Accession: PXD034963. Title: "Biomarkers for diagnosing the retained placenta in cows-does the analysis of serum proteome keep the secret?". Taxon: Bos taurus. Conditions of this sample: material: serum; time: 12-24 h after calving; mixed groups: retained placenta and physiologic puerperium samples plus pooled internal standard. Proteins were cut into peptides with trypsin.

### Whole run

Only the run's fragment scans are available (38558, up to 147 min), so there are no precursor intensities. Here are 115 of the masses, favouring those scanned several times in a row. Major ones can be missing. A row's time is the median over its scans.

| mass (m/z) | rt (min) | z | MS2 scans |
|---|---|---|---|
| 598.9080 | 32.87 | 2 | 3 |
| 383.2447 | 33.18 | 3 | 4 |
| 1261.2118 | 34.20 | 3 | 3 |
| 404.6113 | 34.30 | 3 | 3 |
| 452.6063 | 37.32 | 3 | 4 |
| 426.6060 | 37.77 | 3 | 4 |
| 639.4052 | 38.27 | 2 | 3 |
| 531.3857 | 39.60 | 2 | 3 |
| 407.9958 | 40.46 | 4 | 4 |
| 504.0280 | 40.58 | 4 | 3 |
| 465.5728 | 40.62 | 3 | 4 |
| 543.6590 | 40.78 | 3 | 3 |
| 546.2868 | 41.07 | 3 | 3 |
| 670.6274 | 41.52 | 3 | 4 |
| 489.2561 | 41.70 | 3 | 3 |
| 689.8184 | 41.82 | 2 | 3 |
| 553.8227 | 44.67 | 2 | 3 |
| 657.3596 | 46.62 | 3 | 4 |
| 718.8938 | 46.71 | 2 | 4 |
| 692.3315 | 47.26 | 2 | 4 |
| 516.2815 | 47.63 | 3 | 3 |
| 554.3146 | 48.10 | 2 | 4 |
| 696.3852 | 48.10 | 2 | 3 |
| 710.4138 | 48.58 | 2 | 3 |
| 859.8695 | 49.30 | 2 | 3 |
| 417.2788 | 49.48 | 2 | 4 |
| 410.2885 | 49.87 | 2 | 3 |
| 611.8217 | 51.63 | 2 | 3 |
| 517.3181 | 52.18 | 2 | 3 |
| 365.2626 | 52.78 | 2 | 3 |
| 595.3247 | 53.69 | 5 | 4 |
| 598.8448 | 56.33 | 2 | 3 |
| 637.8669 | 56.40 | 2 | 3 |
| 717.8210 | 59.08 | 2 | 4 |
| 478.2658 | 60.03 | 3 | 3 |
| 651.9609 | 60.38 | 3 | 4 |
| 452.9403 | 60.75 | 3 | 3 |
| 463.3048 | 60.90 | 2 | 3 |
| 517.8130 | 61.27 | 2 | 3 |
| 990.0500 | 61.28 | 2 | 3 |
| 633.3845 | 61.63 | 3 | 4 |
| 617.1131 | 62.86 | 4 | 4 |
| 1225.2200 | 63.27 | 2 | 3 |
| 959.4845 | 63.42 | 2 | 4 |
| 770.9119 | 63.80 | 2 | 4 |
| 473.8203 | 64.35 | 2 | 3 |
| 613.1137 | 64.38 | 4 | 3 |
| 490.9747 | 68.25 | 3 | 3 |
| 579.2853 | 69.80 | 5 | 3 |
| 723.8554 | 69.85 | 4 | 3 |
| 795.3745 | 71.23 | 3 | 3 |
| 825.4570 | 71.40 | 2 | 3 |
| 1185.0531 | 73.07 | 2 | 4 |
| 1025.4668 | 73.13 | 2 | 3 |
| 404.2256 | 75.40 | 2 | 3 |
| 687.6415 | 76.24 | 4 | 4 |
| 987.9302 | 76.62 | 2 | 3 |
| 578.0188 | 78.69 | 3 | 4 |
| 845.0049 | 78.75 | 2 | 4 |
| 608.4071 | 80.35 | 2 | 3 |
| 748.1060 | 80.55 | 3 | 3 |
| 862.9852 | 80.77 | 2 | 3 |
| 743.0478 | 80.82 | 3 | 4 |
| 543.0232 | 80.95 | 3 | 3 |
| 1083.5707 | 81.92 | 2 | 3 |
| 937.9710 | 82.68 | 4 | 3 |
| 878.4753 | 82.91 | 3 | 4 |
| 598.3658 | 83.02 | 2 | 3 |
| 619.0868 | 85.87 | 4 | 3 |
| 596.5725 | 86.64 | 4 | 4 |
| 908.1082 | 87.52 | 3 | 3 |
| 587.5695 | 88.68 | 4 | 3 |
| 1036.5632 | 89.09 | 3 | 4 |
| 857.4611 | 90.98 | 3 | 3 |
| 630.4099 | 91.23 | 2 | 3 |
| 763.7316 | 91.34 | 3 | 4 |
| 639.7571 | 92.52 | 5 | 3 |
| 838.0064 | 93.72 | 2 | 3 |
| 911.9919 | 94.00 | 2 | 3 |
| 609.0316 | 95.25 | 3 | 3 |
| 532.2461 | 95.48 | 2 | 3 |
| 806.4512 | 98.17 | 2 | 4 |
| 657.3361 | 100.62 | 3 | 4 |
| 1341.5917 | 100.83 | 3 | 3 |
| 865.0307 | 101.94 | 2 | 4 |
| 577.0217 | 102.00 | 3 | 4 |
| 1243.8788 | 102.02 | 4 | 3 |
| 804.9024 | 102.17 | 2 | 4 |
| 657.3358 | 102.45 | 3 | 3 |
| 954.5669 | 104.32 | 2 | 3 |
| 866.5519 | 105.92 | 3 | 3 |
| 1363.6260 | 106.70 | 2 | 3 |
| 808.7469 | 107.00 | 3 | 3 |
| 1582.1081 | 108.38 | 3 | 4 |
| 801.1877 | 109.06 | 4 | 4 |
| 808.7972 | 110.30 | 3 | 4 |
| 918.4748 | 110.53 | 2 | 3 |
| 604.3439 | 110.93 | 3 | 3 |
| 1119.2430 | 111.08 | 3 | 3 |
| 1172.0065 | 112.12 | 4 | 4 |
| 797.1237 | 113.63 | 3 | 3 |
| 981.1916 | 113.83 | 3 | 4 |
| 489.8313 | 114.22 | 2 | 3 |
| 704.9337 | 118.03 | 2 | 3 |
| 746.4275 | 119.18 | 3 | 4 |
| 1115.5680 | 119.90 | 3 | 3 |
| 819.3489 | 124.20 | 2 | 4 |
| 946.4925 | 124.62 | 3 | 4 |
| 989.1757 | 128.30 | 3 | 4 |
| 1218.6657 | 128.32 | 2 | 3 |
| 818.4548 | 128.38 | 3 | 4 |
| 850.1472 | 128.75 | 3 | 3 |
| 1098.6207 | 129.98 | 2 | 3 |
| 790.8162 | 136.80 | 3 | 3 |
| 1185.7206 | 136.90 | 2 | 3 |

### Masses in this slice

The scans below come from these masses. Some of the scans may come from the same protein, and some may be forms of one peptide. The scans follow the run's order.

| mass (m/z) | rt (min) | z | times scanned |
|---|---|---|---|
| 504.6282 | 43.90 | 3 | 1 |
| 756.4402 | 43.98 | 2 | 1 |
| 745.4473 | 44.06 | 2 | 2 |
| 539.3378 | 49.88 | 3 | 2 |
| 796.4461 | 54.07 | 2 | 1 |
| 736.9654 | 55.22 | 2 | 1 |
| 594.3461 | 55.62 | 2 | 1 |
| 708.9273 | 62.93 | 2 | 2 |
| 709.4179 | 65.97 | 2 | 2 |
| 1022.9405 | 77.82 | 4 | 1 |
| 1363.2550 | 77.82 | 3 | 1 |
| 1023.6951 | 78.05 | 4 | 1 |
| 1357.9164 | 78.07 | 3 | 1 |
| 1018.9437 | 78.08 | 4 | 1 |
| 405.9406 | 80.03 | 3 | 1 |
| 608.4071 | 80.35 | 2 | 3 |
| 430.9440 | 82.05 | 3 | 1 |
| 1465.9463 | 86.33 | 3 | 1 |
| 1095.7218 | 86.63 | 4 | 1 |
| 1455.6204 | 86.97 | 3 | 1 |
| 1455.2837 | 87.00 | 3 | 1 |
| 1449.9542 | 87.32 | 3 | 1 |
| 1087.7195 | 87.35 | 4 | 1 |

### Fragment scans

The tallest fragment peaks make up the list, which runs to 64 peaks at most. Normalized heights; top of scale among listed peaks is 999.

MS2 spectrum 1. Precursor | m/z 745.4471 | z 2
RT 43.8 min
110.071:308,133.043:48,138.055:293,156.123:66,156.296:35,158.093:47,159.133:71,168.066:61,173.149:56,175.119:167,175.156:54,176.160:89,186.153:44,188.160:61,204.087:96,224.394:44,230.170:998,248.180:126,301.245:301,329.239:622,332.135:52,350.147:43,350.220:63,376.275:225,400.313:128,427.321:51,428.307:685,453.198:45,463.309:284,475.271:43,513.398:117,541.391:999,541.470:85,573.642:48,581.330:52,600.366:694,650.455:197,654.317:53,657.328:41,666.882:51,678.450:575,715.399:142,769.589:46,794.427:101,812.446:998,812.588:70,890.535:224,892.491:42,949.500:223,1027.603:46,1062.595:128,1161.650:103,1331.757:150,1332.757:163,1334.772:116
Proposed sequence: [+229.1629]-VVLHPDHSK[+229.1629] 0.99
Source protein: Haptoglobin (HP, Q2TBU0)
Matched peaks:
- y(1), 376.275
- y(2), 463.309
- y(3), 600.366
- y(4), 715.399
- y(5), 812.446
- y(6), 949.500
- y(7), 1062.595
- y(8), 1161.650
- y(8)^2+, 581.330
- b(1), 329.239
- b(2), 428.307
- b(3), 541.391
- b(4), 678.450
- b(6), 890.535
- b(7), 1027.603
- y(5)-H2O, 794.427
- a(1), 301.245
- a(2), 400.313
- a(3), 513.398
- a(4), 650.455
- internal-HPD, 350.147
- internal-VLH, 350.220
- imm. H, 110.071
- tag ion, 230.170

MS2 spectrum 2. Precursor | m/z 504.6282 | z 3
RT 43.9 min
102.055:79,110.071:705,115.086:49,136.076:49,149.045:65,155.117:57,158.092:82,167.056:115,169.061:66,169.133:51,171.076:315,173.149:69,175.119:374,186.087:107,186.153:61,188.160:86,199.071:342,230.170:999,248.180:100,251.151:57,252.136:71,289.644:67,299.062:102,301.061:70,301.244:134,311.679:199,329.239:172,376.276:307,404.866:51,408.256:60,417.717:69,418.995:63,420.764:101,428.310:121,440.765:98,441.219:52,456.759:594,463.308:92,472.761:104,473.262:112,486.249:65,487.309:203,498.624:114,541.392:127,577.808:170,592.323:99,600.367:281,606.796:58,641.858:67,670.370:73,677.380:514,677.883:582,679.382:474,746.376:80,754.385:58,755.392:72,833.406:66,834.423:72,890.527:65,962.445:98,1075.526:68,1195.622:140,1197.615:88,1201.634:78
Compared with scan 1, this peptide measures about 21.98 Da heavier. Recurring here: scan 1's b(1), b(2), b(3), y(1), y(2) and y(3). Moved by the same mass, divided by the ion's charge: that scan's y(5) to 834.423, y(8)^2+ to 592.323.
Proposed sequence: [+229.1629]-VVLHPDHSK[+229.1629] with a sodium ion in place of a proton (+21.982 Da) (unlocalised) 0.90
Source protein: Haptoglobin (HP, Q2TBU0)
Matched peaks:
- y(1), 376.276
- y(2), 463.308
- y(3), 600.367
- y(5), 834.423
- y(5)^2+, 417.717
- y(6)^2+, 486.249
- y(8)^2+, 592.323
- b(1), 329.239
- b(2), 428.310
- b(3), 541.392
- b(6)^2+, 456.759
- a(1), 301.244
- prec-H2O^3+, 498.624
- imm. H, 110.071
- tag ion, 230.170

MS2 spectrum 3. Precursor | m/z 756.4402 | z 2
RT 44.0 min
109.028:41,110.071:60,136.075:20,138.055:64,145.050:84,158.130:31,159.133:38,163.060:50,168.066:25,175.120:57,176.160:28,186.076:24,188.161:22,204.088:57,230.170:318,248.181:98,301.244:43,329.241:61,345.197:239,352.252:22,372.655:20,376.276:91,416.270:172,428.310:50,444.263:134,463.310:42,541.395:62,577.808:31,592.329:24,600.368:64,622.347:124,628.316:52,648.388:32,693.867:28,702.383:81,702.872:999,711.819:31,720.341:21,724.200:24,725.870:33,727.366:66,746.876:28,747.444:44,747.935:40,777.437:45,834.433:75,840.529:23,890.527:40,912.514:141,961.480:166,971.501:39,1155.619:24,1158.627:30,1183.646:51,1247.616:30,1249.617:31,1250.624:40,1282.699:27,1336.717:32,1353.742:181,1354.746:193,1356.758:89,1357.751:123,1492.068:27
The same neutral mass as scan 2, at another charge and at about the same time. The peaks in common include that scan's b(1), b(2), b(3), y(1), y(2), y(3), y(5) and y(8)^2+.
Proposed sequence: [+229.1629]-VVLHPDHSK[+229.1629] with a sodium ion in place of a proton (+21.982 Da) (unlocalised) 0.90
Source protein: Haptoglobin (HP, Q2TBU0)
Matched peaks:
- y(1), 376.276
- y(2), 463.310
- y(3), 600.368
- y(5), 834.433
- y(6), 971.501
- y(8), 1183.646
- y(8)^2+, 592.329
- b(1), 329.241
- b(2), 428.310
- b(3), 541.395
- b(6), 912.514
- a(1), 301.244
- prec-H2O^2+, 747.444
- prec-NH3^2+, 747.935
- imm. H, 110.071
- tag ion, 230.170

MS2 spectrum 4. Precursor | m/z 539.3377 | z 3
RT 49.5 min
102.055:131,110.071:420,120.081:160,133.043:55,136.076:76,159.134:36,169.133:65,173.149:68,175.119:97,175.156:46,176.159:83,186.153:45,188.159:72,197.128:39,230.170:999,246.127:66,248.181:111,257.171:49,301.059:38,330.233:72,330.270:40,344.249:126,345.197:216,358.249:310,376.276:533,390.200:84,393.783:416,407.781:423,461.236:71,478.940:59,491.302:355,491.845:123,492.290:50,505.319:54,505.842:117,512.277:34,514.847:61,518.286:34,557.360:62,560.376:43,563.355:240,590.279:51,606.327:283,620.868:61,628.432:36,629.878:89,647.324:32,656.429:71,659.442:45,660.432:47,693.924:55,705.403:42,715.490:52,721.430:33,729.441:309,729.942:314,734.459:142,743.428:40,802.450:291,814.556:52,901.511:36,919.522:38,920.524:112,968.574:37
Proposed sequence: [+229.1629]-QK[+229.1629]VPVN[+0.9840]DK[+229.1629] 0.99
Source protein: Haptoglobin (HP, Q2TBU0)
Matched peaks:
- y(1), 376.276
- y(2), 491.302
- y(3), 606.327
- y(4), 705.403
- y(5), 802.450
- y(6), 901.511
- b(2), 715.490
- b(2)^2+, 358.249
- b(3), 814.556
- b(3)^2+, 407.781
- b(5)^2+, 505.842
- b(6)^2+, 563.355
- b(7)^2+, 620.868
- a(1), 330.233
- tag ion, 230.170

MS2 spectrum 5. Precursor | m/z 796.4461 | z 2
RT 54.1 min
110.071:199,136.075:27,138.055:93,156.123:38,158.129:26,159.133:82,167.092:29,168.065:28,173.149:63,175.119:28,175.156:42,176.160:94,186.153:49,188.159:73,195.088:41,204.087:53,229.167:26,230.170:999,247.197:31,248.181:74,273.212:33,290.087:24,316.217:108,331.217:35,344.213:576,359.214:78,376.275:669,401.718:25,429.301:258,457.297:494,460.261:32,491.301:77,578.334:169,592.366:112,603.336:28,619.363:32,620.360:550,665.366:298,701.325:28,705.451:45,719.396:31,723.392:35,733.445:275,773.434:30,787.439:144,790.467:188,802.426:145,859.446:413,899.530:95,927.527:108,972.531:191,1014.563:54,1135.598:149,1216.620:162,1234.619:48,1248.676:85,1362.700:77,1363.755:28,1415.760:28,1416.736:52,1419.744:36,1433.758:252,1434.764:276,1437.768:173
Proposed sequence: [+229.1629]-NLYLGHSSDK[+229.1629] 0.99
Source protein: Haptoglobin (HP, Q2TBU0)
Matched peaks:
- y(1), 376.275
- y(2), 491.301
- y(3), 578.334
- y(4), 665.366
- y(5), 802.426
- y(5)^2+, 401.718
- y(6), 859.446
- y(7), 972.531
- y(8), 1135.598
- y(9), 1248.676
- b(1), 344.213
- b(2), 457.297
- b(3), 620.360
- b(4), 733.445
- b(5), 790.467
- b(6), 927.527
- b(7), 1014.563
- b(9), 1216.620
- b(3)-NH3, 603.336
- b(5)-NH3, 773.434
- a(1), 316.217
- a(2), 429.301
- a(3), 592.366
- a(4), 705.451
- a(6), 899.530
- prec-H2O^2+, 787.439
- internal-GH-CO, 167.092
- internal-GH, 195.088
- imm. H, 110.071
- imm. Y, 136.075
- tag ion, 230.170

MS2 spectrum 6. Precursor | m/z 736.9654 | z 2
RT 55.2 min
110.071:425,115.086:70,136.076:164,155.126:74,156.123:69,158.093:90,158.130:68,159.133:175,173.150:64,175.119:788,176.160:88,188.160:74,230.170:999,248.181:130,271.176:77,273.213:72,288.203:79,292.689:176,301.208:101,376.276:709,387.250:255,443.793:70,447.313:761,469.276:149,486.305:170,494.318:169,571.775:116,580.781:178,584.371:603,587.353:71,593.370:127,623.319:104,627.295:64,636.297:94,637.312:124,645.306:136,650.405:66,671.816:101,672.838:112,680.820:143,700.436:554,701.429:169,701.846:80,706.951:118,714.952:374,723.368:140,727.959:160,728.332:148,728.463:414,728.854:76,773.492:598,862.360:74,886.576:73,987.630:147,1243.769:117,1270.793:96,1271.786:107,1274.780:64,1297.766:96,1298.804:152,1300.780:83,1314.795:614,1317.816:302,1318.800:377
Proposed sequence: [+229.1629]-AK[+229.1629]DITPTLR 0.99
Source protein: Haptoglobin (HP, Q2TBU0)
Matched peaks:
- y(1), 175.119
- y(2), 288.203
- y(4), 486.305
- y(5), 587.353
- y(6), 700.436
- b(1), 301.208
- b(3), 773.492
- b(4), 886.576
- b(4)^2+, 443.793
- b(5), 987.630
- b(5)^2+, 494.318
- b(7)^2+, 593.370
- b(8), 1298.804
- y(1)-NH3, 158.093
- y(2)-NH3, 271.176
- y(4)-NH3, 469.276
- a(1), 273.213
- prec-H2O^2+, 727.959
- tag ion, 230.170

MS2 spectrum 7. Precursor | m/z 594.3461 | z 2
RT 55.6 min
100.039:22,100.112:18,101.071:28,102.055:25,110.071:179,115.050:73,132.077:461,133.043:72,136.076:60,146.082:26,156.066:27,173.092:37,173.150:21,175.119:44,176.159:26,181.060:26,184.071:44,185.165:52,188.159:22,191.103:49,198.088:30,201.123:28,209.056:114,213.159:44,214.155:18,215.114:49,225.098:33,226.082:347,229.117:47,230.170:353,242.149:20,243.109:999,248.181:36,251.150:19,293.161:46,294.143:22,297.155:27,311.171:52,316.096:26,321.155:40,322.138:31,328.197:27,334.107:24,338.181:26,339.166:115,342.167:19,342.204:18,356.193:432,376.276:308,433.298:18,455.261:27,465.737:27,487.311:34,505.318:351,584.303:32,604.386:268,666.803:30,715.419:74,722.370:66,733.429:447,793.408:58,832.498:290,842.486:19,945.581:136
Proposed sequence: NQLVEVEK[+229.1629] 0.99
Source protein: Haptoglobin (HP, Q2TBU0)
Matched peaks:
- y(1), 376.276
- y(2), 505.318
- y(3), 604.386
- y(4), 733.429
- y(5), 832.498
- y(6), 945.581
- b(2), 243.109
- b(3), 356.193
- b(4), 455.261
- b(5), 584.303
- y(2)-H2O, 487.311
- y(4)-H2O, 715.419
- b(2)-H2O, 225.098
- b(2)-NH3, 226.082
- b(3)-H2O, 338.181
- b(3)-NH3, 339.166
- a(2), 215.114
- a(3), 328.197
- internal-LV-CO, 185.165
- internal-VE-CO, 201.123
- internal-LV, 213.159
- internal-QL-CO, 214.155
- internal-VE, 229.117
- internal-QL, 242.149
- internal-LVE, 342.204
- imm. Q, 101.071
- imm. E, 102.055
- tag ion, 230.170

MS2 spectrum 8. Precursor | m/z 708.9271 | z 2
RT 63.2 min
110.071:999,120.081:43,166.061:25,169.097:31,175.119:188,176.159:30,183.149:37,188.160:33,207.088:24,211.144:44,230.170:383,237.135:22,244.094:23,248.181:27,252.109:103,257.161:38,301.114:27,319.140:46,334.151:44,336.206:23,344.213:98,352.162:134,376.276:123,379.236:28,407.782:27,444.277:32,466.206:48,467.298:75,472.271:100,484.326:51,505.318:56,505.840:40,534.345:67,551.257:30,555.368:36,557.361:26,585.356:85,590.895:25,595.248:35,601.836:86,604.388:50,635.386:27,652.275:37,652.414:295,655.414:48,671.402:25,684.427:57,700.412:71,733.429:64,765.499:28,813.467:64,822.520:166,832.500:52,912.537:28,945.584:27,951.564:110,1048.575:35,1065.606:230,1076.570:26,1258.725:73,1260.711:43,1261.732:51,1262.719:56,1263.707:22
Relative to scan 7, the neutral mass is about 229.16 Da heavier. The peaks in common include that scan's y(1), y(2), y(3), y(4), y(5) and y(6). Shifted by that mass: that scan's b(2) to 472.271, b(3) to 585.356, b(4) to 684.427, b(5) to 813.467.
Proposed sequence: [+229.1629]-NQLVEVEK[+229.1629] 0.99
Source protein: Haptoglobin (HP, Q2TBU0)
Matched peaks:
- y(1), 376.276
- y(2), 505.318
- y(3), 604.388
- y(4), 733.429
- y(5), 832.500
- y(6), 945.584
- b(1), 344.213
- b(2), 472.271
- b(3), 585.356
- b(4), 684.427
- b(5), 813.467
- b(6), 912.537
- a(2), 444.277
- a(3), 557.361
- prec-NH3^2+, 700.412
- tag ion, 230.170

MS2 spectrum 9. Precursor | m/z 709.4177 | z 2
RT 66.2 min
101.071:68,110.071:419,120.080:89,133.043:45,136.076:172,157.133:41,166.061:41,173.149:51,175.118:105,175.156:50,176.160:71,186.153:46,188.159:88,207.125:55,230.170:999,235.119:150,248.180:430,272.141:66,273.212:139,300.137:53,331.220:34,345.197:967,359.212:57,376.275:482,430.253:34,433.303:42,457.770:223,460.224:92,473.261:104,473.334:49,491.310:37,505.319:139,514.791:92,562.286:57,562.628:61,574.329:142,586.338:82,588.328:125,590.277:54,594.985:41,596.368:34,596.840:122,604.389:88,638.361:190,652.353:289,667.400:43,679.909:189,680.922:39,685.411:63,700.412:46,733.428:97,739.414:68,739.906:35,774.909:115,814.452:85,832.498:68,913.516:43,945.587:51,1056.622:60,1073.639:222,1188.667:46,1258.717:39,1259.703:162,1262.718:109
Compared with scan 8, the neutral mass is about 0.98 Da heavier. Shared peaks include scan 8's y(1), y(2), y(3), y(4), y(5) and y(6). Shifted by that mass: scan 8's b(1) to 345.197, b(2) to 473.261, b(3) to 586.338, b(4) to 685.411, b(5) to 814.452.
Proposed sequence: [+229.1629]-N[+0.9840]QLVEVEK[+229.1629] 0.99
Source protein: Haptoglobin (HP, Q2TBU0)
Matched peaks:
- y(1), 376.275
- y(2), 505.319
- y(3), 604.389
- y(4), 733.428
- y(5), 832.498
- y(6), 945.587
- y(7), 1073.639
- b(1), 345.197
- b(2), 473.261
- b(3), 586.338
- b(4), 685.411
- b(5), 814.452
- b(6), 913.516
- y(7)-NH3, 1056.622
- b(4)-H2O, 667.400
- prec-H2O^2+, 700.412
- imm. Q, 101.071
- tag ion, 230.170

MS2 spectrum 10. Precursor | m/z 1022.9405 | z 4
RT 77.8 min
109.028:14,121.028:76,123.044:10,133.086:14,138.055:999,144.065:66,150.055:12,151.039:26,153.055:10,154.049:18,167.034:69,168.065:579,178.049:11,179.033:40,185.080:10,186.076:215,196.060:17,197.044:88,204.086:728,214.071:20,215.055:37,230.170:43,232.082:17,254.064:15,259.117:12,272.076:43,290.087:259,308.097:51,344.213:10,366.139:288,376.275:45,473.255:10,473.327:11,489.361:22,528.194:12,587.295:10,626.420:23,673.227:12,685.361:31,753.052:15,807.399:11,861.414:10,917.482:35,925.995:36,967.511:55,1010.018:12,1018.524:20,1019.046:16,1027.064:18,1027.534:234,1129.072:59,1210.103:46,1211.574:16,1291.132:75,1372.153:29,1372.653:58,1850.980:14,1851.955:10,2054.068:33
Proposed sequence: [+229.1629]-NENFN[+2236.7623]FTEHLK[+229.1629] as its M+1 isotope 0.90
Source protein: Haptoglobin (HP, Q2TBU0)
Matched peaks:
- y(1), 376.275
- y(2), 489.361
- y(3), 626.420
- b(1), 344.213
- b(2), 473.255
- b(3), 587.295
- HexNAc fragment, 138.055
- HexNAc fragment, 144.065
- HexNAc-2H2O, 168.065
- HexNAc-H2O, 186.076
- HexNAc, 204.086
- NeuGc-H2O, 290.087
- NeuGc, 308.097
- HexHexNAc, 366.139
- Hex2HexNAc, 528.194
- Y1^3+, 685.361
- Y2^3+, 753.052
- Y0^2+, 925.995
- Y1^2+, 1027.534
- Y2^2+, 1129.072
- Y3^2+, 1210.103
- Y4^2+, 1291.132
- Y5^2+, 1372.153
- Y0, 1850.980
- Y1, 2054.068
- tag ion, 230.170
- Y5^2+ isotope, 1372.653

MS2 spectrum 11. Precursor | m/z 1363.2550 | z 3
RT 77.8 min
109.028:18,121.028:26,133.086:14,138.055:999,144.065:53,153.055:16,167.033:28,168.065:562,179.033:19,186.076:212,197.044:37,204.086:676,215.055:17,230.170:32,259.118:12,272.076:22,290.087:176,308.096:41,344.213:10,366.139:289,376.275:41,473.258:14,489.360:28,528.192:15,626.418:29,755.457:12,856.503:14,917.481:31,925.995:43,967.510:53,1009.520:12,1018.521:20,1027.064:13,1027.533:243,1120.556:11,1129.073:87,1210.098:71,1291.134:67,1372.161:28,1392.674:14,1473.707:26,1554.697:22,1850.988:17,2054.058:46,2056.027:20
Proposed sequence: [+229.1629]-NENFN[+2236.7623]FTEHLK[+229.1629] 0.90
Source protein: Haptoglobin (HP, Q2TBU0)
Matched peaks:
- y(1), 376.275
- y(2), 489.360
- y(3), 626.418
- y(4), 755.457
- y(5), 856.503
- b(1), 344.213
- b(2), 473.258
- HexNAc fragment, 138.055
- HexNAc fragment, 144.065
- HexNAc-2H2O, 168.065
- HexNAc-H2O, 186.076
- HexNAc, 204.086
- NeuGc-H2O, 290.087
- NeuGc, 308.096
- HexHexNAc, 366.139
- Hex2HexNAc, 528.192
- Y0^2+, 925.995
- Y1^2+, 1027.533
- Y2^2+, 1129.073
- Y3^2+, 1210.098
- Y4^2+, 1291.134
- Y5^2+, 1372.161
- Y0, 1850.988
- Y1, 2054.058
- tag ion, 230.170

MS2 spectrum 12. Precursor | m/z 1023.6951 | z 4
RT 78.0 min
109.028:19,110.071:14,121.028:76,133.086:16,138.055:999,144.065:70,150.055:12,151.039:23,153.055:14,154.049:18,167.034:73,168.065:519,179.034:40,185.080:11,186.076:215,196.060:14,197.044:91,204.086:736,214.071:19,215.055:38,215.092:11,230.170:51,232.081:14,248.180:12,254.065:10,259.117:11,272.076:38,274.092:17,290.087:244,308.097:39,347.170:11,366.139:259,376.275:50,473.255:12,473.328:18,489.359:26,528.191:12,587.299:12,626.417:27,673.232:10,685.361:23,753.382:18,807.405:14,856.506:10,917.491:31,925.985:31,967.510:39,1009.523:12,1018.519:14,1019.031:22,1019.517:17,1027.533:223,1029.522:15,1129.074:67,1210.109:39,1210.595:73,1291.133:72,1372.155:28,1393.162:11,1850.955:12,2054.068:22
Proposed sequence: [+229.1629]-NENFNFTEHLK[+229.1629] with an N-glycan of about 2239 Da, composition not settled, taking the precursor as the M+2 isotope peak 0.90
Source protein: Haptoglobin (HP, Q2TBU0)
Matched peaks:
- y(1), 376.275
- y(2), 489.359
- y(3), 626.417
- y(5), 856.506
- b(2), 473.255
- b(3), 587.299
- HexNAc fragment, 138.055
- HexNAc fragment, 144.065
- HexNAc-2H2O, 168.065
- HexNAc-H2O, 186.076
- HexNAc, 204.086
- HexHexNAc, 366.139
- Hex2HexNAc, 528.191
- Y1^3+, 685.361
- Y0^2+, 925.985
- Y1^2+, 1027.533
- Y2^2+, 1129.074
- Y3^2+, 1210.109
- Y4^2+, 1291.133
- Y5^2+, 1372.155
- Y1, 2054.068
- imm. H, 110.071
- tag ion, 230.170

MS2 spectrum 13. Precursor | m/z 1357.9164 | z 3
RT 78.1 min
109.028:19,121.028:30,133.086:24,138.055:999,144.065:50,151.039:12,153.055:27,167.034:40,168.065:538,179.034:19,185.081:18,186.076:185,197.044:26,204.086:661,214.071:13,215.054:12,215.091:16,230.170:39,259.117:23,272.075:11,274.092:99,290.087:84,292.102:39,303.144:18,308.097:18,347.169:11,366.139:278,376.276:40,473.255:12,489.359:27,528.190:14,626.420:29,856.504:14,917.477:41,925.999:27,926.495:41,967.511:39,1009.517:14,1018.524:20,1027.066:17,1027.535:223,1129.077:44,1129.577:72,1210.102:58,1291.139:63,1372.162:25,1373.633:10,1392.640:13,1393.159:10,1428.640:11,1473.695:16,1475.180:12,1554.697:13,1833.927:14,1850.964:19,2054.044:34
Proposed sequence: [+229.1629]-NENFN[+2220.7674]FTEHLK[+229.1629] 0.90
Source protein: Haptoglobin (HP, Q2TBU0)
Matched peaks:
- y(1), 376.276
- y(2), 489.359
- y(3), 626.420
- y(5), 856.504
- b(2), 473.255
- HexNAc fragment, 138.055
- HexNAc fragment, 144.065
- HexNAc-2H2O, 168.065
- HexNAc-H2O, 186.076
- HexNAc, 204.086
- NeuAc-H2O, 274.092
- NeuGc-H2O, 290.087
- NeuAc, 292.102
- NeuGc, 308.097
- HexHexNAc, 366.139
- Hex2HexNAc, 528.190
- Y0^2+, 925.999
- Y1^2+, 1027.535
- Y2^2+, 1129.077
- Y3^2+, 1210.102
- Y4^2+, 1291.139
- Y5^2+, 1372.162
- Y0, 1850.964
- Y1, 2054.044
- tag ion, 230.170
- Y0^2+ isotope, 926.495
- Y2^2+ isotope, 1129.577

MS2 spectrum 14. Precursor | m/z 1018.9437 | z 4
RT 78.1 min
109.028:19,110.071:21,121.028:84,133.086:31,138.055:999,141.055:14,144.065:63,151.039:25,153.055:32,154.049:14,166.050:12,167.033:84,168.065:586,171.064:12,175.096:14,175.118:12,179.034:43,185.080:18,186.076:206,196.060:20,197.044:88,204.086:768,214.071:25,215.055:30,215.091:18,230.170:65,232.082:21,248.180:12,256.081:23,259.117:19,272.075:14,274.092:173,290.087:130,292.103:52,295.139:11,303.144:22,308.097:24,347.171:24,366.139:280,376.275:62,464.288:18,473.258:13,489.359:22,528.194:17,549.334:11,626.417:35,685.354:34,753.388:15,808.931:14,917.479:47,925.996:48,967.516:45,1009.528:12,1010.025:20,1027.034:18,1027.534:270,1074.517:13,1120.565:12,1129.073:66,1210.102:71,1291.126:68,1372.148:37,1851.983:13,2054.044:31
Proposed sequence: [+229.1629]-NENFN[+2220.7674]FTEHLK[+229.1629] as its M+1 isotope 0.90
Source protein: Haptoglobin (HP, Q2TBU0)
Matched peaks:
- y(1), 376.275
- y(2), 489.359
- y(3), 626.417
- b(2), 473.258
- HexNAc fragment, 138.055
- HexNAc fragment, 144.065
- HexNAc-2H2O, 168.065
- HexNAc-H2O, 186.076
- HexNAc, 204.086
- NeuAc-H2O, 274.092
- NeuGc-H2O, 290.087
- NeuAc, 292.103
- NeuGc, 308.097
- HexHexNAc, 366.139
- Hex2HexNAc, 528.194
- Y1^3+, 685.354
- Y0^2+, 925.996
- Y1^2+, 1027.534
- Y2^2+, 1129.073
- Y3^2+, 1210.102
- Y4^2+, 1291.126
- Y5^2+, 1372.148
- Y1, 2054.044
- imm. H, 110.071
- tag ion, 230.170

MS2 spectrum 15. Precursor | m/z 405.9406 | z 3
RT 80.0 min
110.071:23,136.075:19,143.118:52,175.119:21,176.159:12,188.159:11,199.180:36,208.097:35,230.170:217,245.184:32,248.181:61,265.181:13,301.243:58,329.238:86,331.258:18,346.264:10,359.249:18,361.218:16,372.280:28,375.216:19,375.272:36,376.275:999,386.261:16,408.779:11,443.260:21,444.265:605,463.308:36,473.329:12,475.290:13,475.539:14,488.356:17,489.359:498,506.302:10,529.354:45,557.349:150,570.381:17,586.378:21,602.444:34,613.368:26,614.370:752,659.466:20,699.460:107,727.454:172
Proposed sequence: [+229.1629]-VDIGLIK[+229.1629] 0.99
Source protein: Haptoglobin (HP, Q2TBU0)
Matched peaks:
- y(1), 376.275
- y(2), 489.359
- y(2)^2+, 245.184
- y(3), 602.444
- y(4), 659.466
- b(1), 329.238
- b(2), 444.265
- b(3), 557.349
- b(4), 614.370
- b(5), 727.454
- y(1)-NH3, 359.249
- a(1), 301.243
- a(3), 529.354
- a(4), 586.378
- a(5), 699.460
- tag ion, 230.170

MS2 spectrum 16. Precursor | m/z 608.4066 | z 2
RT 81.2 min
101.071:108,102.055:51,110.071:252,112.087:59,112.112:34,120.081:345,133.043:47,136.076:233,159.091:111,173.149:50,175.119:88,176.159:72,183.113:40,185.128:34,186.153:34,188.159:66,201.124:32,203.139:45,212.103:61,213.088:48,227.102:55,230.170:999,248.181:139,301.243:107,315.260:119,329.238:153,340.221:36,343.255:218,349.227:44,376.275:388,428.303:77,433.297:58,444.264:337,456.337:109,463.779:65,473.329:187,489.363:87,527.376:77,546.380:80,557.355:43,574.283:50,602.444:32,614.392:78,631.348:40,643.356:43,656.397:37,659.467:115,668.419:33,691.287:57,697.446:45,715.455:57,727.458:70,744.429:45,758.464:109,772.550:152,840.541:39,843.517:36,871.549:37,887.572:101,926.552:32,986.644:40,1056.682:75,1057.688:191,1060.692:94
The same neutral mass as scan 15, at another charge. Shared peaks include that scan's b(1), b(2), b(3), b(5), y(1), y(2), y(3) and y(4).
Proposed sequence: [+229.1629]-VDIGLIK[+229.1629] 0.99
Source protein: Haptoglobin (HP, Q2TBU0)
Matched peaks:
- y(1), 376.275
- y(2), 489.363
- y(3), 602.444
- y(4), 659.467
- y(5), 772.550
- y(6), 887.572
- b(1), 329.238
- b(2), 444.264
- b(3), 557.355
- b(5), 727.458
- b(6), 840.541
- a(1), 301.243
- tag ion, 230.170

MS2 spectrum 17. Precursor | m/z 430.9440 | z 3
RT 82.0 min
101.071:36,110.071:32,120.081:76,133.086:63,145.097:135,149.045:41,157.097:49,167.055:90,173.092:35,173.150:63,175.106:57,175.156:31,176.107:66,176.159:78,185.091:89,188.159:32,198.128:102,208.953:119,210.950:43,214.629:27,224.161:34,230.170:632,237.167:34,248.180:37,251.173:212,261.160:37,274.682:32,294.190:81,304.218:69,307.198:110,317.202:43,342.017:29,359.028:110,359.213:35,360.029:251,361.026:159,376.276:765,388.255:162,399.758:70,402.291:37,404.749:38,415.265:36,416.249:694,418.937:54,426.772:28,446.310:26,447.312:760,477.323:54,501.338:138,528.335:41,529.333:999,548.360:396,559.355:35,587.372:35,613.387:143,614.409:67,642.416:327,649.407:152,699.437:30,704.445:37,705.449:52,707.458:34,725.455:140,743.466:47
Proposed sequence: [+229.1629]-WLLTTAK[+229.1629] 0.99
Source protein: Haptoglobin (HP, Q2TBU0)
Matched peaks:
- y(1), 376.276
- y(2), 447.312
- y(2)^2+, 224.161
- y(3), 548.360
- y(3)^2+, 274.682
- y(4), 649.407
- b(1), 416.249
- b(2), 529.333
- b(3), 642.416
- b(4), 743.466
- b(4)-H2O, 725.455
- a(1), 388.255
- a(2), 501.338
- internal-TA-CO, 145.097
- internal-TA, 173.092
- tag ion, 230.170

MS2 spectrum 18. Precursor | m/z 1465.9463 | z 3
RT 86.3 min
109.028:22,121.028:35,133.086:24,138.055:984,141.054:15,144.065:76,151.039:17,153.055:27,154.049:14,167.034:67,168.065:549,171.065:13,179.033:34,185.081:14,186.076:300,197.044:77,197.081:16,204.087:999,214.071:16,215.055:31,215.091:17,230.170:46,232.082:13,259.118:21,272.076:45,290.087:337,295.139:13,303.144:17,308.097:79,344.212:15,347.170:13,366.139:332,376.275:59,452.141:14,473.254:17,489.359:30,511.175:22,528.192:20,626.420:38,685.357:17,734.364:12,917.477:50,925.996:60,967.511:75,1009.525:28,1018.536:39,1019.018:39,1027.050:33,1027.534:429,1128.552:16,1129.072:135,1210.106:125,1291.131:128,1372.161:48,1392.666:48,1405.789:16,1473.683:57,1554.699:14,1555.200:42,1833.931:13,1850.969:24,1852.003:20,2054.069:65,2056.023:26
Proposed sequence: [+229.1629]-NENFN[+2543.8526]FTEHLK[+229.1629] as its M+1 isotope 0.90
Source protein: Haptoglobin (HP, Q2TBU0)
Matched peaks:
- y(1), 376.275
- y(2), 489.359
- y(3), 626.420
- b(1), 344.212
- b(2), 473.254
- b(4), 734.364
- HexNAc fragment, 138.055
- HexNAc fragment, 144.065
- HexNAc-2H2O, 168.065
- HexNAc-H2O, 186.076
- HexNAc, 204.087
- NeuGc-H2O, 290.087
- NeuGc, 308.097
- HexHexNAc, 366.139
- Hex2HexNAc, 528.192
- Y1^3+, 685.357
- Y0^2+, 925.996
- Y1^2+, 1027.534
- Y2^2+, 1129.072
- Y3^2+, 1210.106
- Y4^2+, 1291.131
- Y5^2+, 1372.161
- Y0, 1850.969
- Y1, 2054.069
- tag ion, 230.170

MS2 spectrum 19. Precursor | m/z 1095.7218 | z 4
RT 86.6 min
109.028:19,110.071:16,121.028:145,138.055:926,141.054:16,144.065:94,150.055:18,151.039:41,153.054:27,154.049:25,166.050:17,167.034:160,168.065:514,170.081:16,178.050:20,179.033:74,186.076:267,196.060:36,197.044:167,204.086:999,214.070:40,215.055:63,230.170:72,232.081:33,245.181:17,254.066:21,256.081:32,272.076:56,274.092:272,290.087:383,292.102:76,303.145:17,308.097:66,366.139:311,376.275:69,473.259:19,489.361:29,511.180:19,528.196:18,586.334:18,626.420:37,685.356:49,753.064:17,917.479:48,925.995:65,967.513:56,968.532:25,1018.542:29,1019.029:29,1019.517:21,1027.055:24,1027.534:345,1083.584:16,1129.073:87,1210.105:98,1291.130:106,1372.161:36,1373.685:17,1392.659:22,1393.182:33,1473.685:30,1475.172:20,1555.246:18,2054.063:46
Proposed sequence: [+229.1629]-NENFN[+2527.8577]FTEHLK[+229.1629] as its M+1 isotope 0.90
Source protein: Haptoglobin (HP, Q2TBU0)
Matched peaks:
- y(1), 376.275
- y(2), 489.361
- y(2)^2+, 245.181
- y(3), 626.420
- b(2), 473.259
- HexNAc fragment, 138.055
- HexNAc fragment, 144.065
- HexNAc-2H2O, 168.065
- HexNAc-H2O, 186.076
- HexNAc, 204.086
- NeuAc-H2O, 274.092
- NeuGc-H2O, 290.087
- NeuAc, 292.102
- NeuGc, 308.097
- HexHexNAc, 366.139
- Hex2HexNAc, 528.196
- Y1^3+, 685.356
- Y2^3+, 753.064
- Y0^2+, 925.995
- Y1^2+, 1027.534
- Y2^2+, 1129.073
- Y3^2+, 1210.105
- Y4^2+, 1291.130
- Y5^2+, 1372.161
- Y1, 2054.063
- imm. H, 110.071
- tag ion, 230.170

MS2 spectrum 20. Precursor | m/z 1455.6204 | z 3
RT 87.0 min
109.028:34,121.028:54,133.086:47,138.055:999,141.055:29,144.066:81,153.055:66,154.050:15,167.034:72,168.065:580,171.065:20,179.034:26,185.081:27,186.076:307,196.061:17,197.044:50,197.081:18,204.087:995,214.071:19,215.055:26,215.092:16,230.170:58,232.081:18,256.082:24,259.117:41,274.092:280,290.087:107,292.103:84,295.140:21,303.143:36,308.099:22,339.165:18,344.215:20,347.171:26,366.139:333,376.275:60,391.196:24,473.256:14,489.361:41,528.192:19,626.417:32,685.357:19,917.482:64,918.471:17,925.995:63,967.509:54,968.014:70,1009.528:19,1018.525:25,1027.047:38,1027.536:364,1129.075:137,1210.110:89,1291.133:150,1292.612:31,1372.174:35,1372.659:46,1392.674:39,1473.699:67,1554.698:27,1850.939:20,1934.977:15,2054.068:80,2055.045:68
Proposed sequence: [+229.1629]-NENFN[+2511.8628]FTEHLK[+229.1629] as its M+2 isotope 0.90
Source protein: Haptoglobin (HP, Q2TBU0)
Matched peaks:
- y(1), 376.275
- y(2), 489.361
- y(3), 626.417
- b(1), 344.215
- b(2), 473.256
- HexNAc fragment, 138.055
- HexNAc fragment, 144.066
- HexNAc-2H2O, 168.065
- HexNAc-H2O, 186.076
- HexNAc, 204.087
- NeuAc-H2O, 274.092
- NeuGc-H2O, 290.087
- NeuAc, 292.103
- NeuGc, 308.099
- HexHexNAc, 366.139
- Hex2HexNAc, 528.192
- Y1^3+, 685.357
- Y0^2+, 925.995
- Y1^2+, 1027.536
- Y2^2+, 1129.075
- Y3^2+, 1210.110
- Y4^2+, 1291.133
- Y1, 2054.068
- tag ion, 230.170

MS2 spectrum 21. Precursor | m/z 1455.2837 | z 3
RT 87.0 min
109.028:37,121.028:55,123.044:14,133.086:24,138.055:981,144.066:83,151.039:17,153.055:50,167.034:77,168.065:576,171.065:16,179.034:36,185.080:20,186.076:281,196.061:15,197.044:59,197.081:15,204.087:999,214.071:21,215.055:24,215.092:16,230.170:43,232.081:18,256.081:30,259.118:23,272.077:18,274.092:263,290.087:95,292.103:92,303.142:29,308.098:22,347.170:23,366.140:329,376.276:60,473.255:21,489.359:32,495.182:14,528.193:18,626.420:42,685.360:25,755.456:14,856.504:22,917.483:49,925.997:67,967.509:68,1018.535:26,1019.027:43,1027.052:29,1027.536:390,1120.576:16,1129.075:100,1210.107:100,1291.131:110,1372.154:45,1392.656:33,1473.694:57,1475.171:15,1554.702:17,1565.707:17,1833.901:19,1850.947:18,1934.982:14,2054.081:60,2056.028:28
Proposed sequence: [+229.1629]-NENFN[+2511.8628]FTEHLK[+229.1629] as its M+1 isotope 0.90
Source protein: Haptoglobin (HP, Q2TBU0)
Matched peaks:
- y(1), 376.276
- y(2), 489.359
- y(3), 626.420
- y(4), 755.456
- y(5), 856.504
- b(2), 473.255
- HexNAc fragment, 138.055
- HexNAc fragment, 144.066
- HexNAc-2H2O, 168.065
- HexNAc-H2O, 186.076
- HexNAc, 204.087
- NeuAc-H2O, 274.092
- NeuGc-H2O, 290.087
- NeuAc, 292.103
- NeuGc, 308.098
- HexHexNAc, 366.140
- Hex2HexNAc, 528.193
- Y1^3+, 685.360
- Y0^2+, 925.997
- Y1^2+, 1027.536
- Y2^2+, 1129.075
- Y3^2+, 1210.107
- Y4^2+, 1291.131
- Y5^2+, 1372.154
- Y0, 1850.947
- Y1, 2054.081
- tag ion, 230.170

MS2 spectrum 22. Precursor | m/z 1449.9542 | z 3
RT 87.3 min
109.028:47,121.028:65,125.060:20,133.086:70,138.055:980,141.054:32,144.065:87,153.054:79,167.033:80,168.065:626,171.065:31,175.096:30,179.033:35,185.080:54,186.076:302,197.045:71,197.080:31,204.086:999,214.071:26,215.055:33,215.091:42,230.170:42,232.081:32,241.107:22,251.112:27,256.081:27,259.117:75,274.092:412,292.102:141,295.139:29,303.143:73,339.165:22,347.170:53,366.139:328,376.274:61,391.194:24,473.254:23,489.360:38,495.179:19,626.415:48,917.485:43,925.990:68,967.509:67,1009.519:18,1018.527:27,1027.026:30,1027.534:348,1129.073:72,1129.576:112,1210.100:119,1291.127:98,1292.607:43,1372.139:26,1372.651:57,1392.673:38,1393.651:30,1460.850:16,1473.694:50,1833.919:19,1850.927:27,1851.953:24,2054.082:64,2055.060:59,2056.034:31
Proposed sequence: [+229.1629]-NENFN[+2495.8679]FTEHLK[+229.1629] as its M+1 isotope 0.90
Source protein: Haptoglobin (HP, Q2TBU0)
Matched peaks:
- y(1), 376.274
- y(2), 489.360
- y(3), 626.415
- b(2), 473.254
- HexNAc fragment, 138.055
- HexNAc fragment, 144.065
- HexNAc-2H2O, 168.065
- HexNAc-H2O, 186.076
- HexNAc, 204.086
- NeuAc-H2O, 274.092
- NeuAc, 292.102
- HexHexNAc, 366.139
- Y0^2+, 925.990
- Y1^2+, 1027.534
- Y2^2+, 1129.073
- Y3^2+, 1210.100
- Y4^2+, 1291.127
- Y5^2+, 1372.139
- Y1, 2054.082
- tag ion, 230.170
- Y2^2+ isotope, 1129.576
- Y5^2+ isotope, 1372.651

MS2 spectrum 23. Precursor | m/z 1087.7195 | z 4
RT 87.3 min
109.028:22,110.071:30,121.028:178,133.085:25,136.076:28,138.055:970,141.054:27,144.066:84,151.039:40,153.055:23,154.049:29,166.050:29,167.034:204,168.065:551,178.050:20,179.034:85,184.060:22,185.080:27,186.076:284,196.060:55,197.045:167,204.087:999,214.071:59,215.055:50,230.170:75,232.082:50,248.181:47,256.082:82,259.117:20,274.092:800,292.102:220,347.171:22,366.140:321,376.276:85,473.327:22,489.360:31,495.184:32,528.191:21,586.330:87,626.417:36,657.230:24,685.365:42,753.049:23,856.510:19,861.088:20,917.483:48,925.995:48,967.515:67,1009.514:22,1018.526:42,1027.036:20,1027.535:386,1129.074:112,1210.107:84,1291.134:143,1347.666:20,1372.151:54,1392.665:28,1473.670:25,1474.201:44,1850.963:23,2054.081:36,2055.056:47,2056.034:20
Proposed sequence: [+229.1629]-NENFN[+2495.8679]FTEHLK[+229.1629] as its M+1 isotope 0.90
Source protein: Haptoglobin (HP, Q2TBU0)
Matched peaks:
- y(1), 376.276
- y(2), 489.360
- y(3), 626.417
- y(5), 856.510
- HexNAc fragment, 138.055
- HexNAc fragment, 144.066
- HexNAc-2H2O, 168.065
- HexNAc-H2O, 186.076
- HexNAc, 204.087
- NeuAc-H2O, 274.092
- NeuAc, 292.102
- HexHexNAc, 366.140
- Hex2HexNAc, 528.191
- HexHexNAcNeuAc, 657.230
- Y1^3+, 685.365
- Y2^3+, 753.049
- Y4^3+, 861.088
- Y0^2+, 925.995
- Y1^2+, 1027.535
- Y2^2+, 1129.074
- Y3^2+, 1210.107
- Y4^2+, 1291.134
- Y5^2+, 1372.151
- Y0, 1850.963
- Y1, 2054.081
- imm. H, 110.071
- tag ion, 230.170

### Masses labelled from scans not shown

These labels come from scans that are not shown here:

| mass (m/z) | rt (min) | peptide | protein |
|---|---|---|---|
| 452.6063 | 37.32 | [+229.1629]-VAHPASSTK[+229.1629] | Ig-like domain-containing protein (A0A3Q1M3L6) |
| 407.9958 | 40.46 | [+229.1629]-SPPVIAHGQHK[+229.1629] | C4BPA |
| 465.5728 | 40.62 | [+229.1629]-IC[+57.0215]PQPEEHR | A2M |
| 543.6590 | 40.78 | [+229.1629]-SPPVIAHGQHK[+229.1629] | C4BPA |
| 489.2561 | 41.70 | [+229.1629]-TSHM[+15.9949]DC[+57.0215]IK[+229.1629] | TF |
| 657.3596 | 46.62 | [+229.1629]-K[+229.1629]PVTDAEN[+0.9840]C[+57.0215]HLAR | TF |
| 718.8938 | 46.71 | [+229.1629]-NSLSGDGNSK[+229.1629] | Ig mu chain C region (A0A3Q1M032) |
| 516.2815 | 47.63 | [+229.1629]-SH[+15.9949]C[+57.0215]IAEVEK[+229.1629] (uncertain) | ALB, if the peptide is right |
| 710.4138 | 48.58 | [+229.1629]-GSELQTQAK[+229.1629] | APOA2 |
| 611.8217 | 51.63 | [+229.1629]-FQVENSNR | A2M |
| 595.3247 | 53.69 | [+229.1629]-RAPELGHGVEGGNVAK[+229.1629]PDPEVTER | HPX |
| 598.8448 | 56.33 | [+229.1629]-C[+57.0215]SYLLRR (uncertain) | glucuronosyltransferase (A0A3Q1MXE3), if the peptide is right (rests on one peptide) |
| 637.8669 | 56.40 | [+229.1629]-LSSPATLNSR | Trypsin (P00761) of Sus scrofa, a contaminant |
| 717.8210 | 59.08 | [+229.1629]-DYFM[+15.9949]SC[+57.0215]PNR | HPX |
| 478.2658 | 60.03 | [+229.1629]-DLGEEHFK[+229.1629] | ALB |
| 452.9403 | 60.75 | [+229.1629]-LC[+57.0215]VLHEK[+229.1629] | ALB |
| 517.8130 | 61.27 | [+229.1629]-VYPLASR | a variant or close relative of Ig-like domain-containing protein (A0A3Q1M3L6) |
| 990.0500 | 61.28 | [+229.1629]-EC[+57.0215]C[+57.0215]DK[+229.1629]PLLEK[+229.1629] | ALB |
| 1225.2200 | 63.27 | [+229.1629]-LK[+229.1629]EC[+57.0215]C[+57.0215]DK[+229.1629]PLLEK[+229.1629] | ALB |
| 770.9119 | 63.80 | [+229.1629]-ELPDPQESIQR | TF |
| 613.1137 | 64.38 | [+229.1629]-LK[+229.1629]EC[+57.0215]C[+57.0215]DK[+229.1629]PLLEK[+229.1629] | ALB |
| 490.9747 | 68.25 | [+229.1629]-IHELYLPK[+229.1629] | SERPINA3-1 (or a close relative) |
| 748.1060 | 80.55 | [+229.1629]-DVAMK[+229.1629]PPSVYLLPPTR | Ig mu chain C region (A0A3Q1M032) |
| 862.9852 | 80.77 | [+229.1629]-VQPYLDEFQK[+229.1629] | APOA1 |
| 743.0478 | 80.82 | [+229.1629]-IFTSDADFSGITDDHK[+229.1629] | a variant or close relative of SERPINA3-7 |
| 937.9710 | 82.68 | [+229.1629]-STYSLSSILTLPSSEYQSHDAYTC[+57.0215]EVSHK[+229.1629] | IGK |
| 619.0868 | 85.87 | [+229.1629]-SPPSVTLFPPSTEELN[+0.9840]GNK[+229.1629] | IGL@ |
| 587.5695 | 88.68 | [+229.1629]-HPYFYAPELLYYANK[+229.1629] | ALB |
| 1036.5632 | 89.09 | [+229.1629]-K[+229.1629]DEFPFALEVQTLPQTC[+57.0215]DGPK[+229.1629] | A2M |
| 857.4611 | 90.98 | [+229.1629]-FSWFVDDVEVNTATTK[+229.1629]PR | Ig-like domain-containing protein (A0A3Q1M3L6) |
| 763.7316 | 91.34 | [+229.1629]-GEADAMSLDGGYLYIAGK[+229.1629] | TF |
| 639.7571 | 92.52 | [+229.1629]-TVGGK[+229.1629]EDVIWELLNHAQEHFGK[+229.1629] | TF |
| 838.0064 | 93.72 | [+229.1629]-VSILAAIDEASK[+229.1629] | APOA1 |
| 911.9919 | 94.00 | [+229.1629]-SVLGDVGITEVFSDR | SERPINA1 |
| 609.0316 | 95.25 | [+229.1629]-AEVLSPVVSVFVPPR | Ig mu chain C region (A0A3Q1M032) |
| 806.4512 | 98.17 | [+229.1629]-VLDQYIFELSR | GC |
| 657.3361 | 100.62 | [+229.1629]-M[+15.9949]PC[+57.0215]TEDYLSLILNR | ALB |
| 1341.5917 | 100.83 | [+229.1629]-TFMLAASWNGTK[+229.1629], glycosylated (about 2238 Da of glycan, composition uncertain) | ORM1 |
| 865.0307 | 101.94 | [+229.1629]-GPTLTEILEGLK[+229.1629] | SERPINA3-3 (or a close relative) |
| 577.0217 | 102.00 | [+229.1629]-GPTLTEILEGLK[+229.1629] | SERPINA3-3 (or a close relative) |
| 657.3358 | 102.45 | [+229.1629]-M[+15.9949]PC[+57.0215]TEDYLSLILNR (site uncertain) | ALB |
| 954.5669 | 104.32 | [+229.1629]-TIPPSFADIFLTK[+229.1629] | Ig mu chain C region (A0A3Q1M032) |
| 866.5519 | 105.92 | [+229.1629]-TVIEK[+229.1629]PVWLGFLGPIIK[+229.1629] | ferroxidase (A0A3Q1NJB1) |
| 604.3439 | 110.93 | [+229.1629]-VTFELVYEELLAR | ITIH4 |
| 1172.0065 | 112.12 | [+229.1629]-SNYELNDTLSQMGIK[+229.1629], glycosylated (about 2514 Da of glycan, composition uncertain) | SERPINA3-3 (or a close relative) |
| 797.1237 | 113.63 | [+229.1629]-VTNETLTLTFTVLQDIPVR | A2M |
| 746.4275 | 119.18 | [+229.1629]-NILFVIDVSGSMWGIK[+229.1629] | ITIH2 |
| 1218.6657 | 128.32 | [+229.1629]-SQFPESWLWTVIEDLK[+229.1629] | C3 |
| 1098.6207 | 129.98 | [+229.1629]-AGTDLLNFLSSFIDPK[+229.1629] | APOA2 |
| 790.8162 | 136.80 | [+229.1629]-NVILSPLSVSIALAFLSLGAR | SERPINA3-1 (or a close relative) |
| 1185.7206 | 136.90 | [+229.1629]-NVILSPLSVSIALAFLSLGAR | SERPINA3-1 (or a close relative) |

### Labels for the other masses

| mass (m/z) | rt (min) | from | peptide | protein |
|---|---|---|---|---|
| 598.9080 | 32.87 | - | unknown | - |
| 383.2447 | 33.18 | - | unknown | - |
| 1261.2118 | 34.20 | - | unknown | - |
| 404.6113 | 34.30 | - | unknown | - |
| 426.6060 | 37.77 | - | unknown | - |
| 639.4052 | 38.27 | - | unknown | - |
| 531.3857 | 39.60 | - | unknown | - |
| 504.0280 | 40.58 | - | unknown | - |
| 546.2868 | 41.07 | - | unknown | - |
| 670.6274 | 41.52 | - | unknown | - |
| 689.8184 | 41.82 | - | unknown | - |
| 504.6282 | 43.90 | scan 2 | [+229.1629]-VVLHPDHSK[+229.1629] + a sodium ion in place of a proton (+21.982 Da) (site open) | HP |
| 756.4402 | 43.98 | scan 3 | [+229.1629]-VVLHPDHSK[+229.1629] and a sodium ion in place of a proton (+21.982 Da), position not fixed by the fragments | HP |
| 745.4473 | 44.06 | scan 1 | [+229.1629]-VVLHPDHSK[+229.1629] | HP |
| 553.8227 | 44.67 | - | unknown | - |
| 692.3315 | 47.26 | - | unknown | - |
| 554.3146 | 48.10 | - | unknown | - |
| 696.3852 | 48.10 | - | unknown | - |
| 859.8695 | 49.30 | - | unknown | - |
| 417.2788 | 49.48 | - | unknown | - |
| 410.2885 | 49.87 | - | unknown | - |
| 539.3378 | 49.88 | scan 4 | [+229.1629]-QK[+229.1629]VPVN[+0.9840]DK[+229.1629] | HP |
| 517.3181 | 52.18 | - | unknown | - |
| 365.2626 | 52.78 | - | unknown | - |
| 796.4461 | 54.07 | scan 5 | [+229.1629]-NLYLGHSSDK[+229.1629] | HP |
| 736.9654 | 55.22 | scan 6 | [+229.1629]-AK[+229.1629]DITPTLR | HP |
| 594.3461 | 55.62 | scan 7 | NQLVEVEK[+229.1629] | HP |
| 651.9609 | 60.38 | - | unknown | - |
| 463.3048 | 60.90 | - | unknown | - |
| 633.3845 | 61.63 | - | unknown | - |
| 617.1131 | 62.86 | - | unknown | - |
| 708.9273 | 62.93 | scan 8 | [+229.1629]-NQLVEVEK[+229.1629] | HP |
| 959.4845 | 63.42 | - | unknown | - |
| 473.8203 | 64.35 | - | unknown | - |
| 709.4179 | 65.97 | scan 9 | [+229.1629]-N[+0.9840]QLVEVEK[+229.1629] | HP |
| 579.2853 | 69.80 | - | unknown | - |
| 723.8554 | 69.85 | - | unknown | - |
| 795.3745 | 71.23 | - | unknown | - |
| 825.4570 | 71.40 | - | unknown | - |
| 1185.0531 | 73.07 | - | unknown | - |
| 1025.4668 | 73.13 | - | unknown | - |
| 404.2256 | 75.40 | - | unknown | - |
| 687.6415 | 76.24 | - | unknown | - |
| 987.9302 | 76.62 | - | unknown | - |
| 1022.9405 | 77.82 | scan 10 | [+229.1629]-NENFN[+2236.7623]FTEHLK[+229.1629] as its M+1 isotope | HP |
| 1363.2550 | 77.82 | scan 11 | [+229.1629]-NENFN[+2236.7623]FTEHLK[+229.1629] | HP |
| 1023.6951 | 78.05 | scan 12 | [+229.1629]-NENFNFTEHLK[+229.1629] plus an N-glycan near 2239 Da; its composition is open, taking the precursor as the M+2 isotope peak | HP |
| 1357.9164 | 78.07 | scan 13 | [+229.1629]-NENFN[+2220.7674]FTEHLK[+229.1629] | HP |
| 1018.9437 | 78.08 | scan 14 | [+229.1629]-NENFN[+2220.7674]FTEHLK[+229.1629] as its M+1 isotope | HP |
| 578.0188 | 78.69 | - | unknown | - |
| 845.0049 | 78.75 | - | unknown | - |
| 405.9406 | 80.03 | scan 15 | [+229.1629]-VDIGLIK[+229.1629] | HP |
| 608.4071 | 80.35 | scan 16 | [+229.1629]-VDIGLIK[+229.1629] | HP |
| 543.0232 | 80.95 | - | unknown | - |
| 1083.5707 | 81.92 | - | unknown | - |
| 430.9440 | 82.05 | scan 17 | [+229.1629]-WLLTTAK[+229.1629] | HP |
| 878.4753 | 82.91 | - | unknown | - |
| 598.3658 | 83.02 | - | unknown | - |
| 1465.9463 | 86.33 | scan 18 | [+229.1629]-NENFN[+2543.8526]FTEHLK[+229.1629] as its M+1 isotope | HP |
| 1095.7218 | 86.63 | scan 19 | [+229.1629]-NENFN[+2527.8577]FTEHLK[+229.1629] as its M+1 isotope | HP |
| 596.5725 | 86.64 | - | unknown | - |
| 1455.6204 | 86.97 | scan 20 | [+229.1629]-NENFN[+2511.8628]FTEHLK[+229.1629] as its M+2 isotope | HP |
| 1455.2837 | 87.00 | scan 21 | [+229.1629]-NENFN[+2511.8628]FTEHLK[+229.1629] as its M+1 isotope | HP |
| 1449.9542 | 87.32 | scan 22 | [+229.1629]-NENFN[+2495.8679]FTEHLK[+229.1629] as its M+1 isotope | HP |
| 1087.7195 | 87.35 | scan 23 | [+229.1629]-NENFN[+2495.8679]FTEHLK[+229.1629] as its M+1 isotope | HP |
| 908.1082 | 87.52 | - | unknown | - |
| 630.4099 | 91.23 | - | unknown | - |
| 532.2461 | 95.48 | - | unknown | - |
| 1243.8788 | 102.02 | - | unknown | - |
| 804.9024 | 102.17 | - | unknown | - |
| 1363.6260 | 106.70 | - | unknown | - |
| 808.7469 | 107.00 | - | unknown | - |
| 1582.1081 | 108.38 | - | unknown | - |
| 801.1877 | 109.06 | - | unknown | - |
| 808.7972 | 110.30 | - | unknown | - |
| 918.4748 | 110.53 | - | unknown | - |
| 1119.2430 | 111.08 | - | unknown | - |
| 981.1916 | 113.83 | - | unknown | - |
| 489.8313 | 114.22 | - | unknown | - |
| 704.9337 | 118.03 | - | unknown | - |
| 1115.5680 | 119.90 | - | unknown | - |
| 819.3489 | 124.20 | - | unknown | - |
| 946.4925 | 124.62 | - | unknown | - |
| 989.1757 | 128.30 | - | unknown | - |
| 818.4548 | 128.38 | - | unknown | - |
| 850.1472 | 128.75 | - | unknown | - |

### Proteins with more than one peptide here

- Scans 1, 2, 3, 4, 5, 6, 7, 8, 9, 10, 11, 12, 13, 14, 15, 16, 17, 18, 19, 20, 21, 22 and 23: 8 peptides of Haptoglobin (HP, Q2TBU0). These scans cover residues 191-207, 209-217, 223-246, 249-256 and 282-292 of its 401 residues.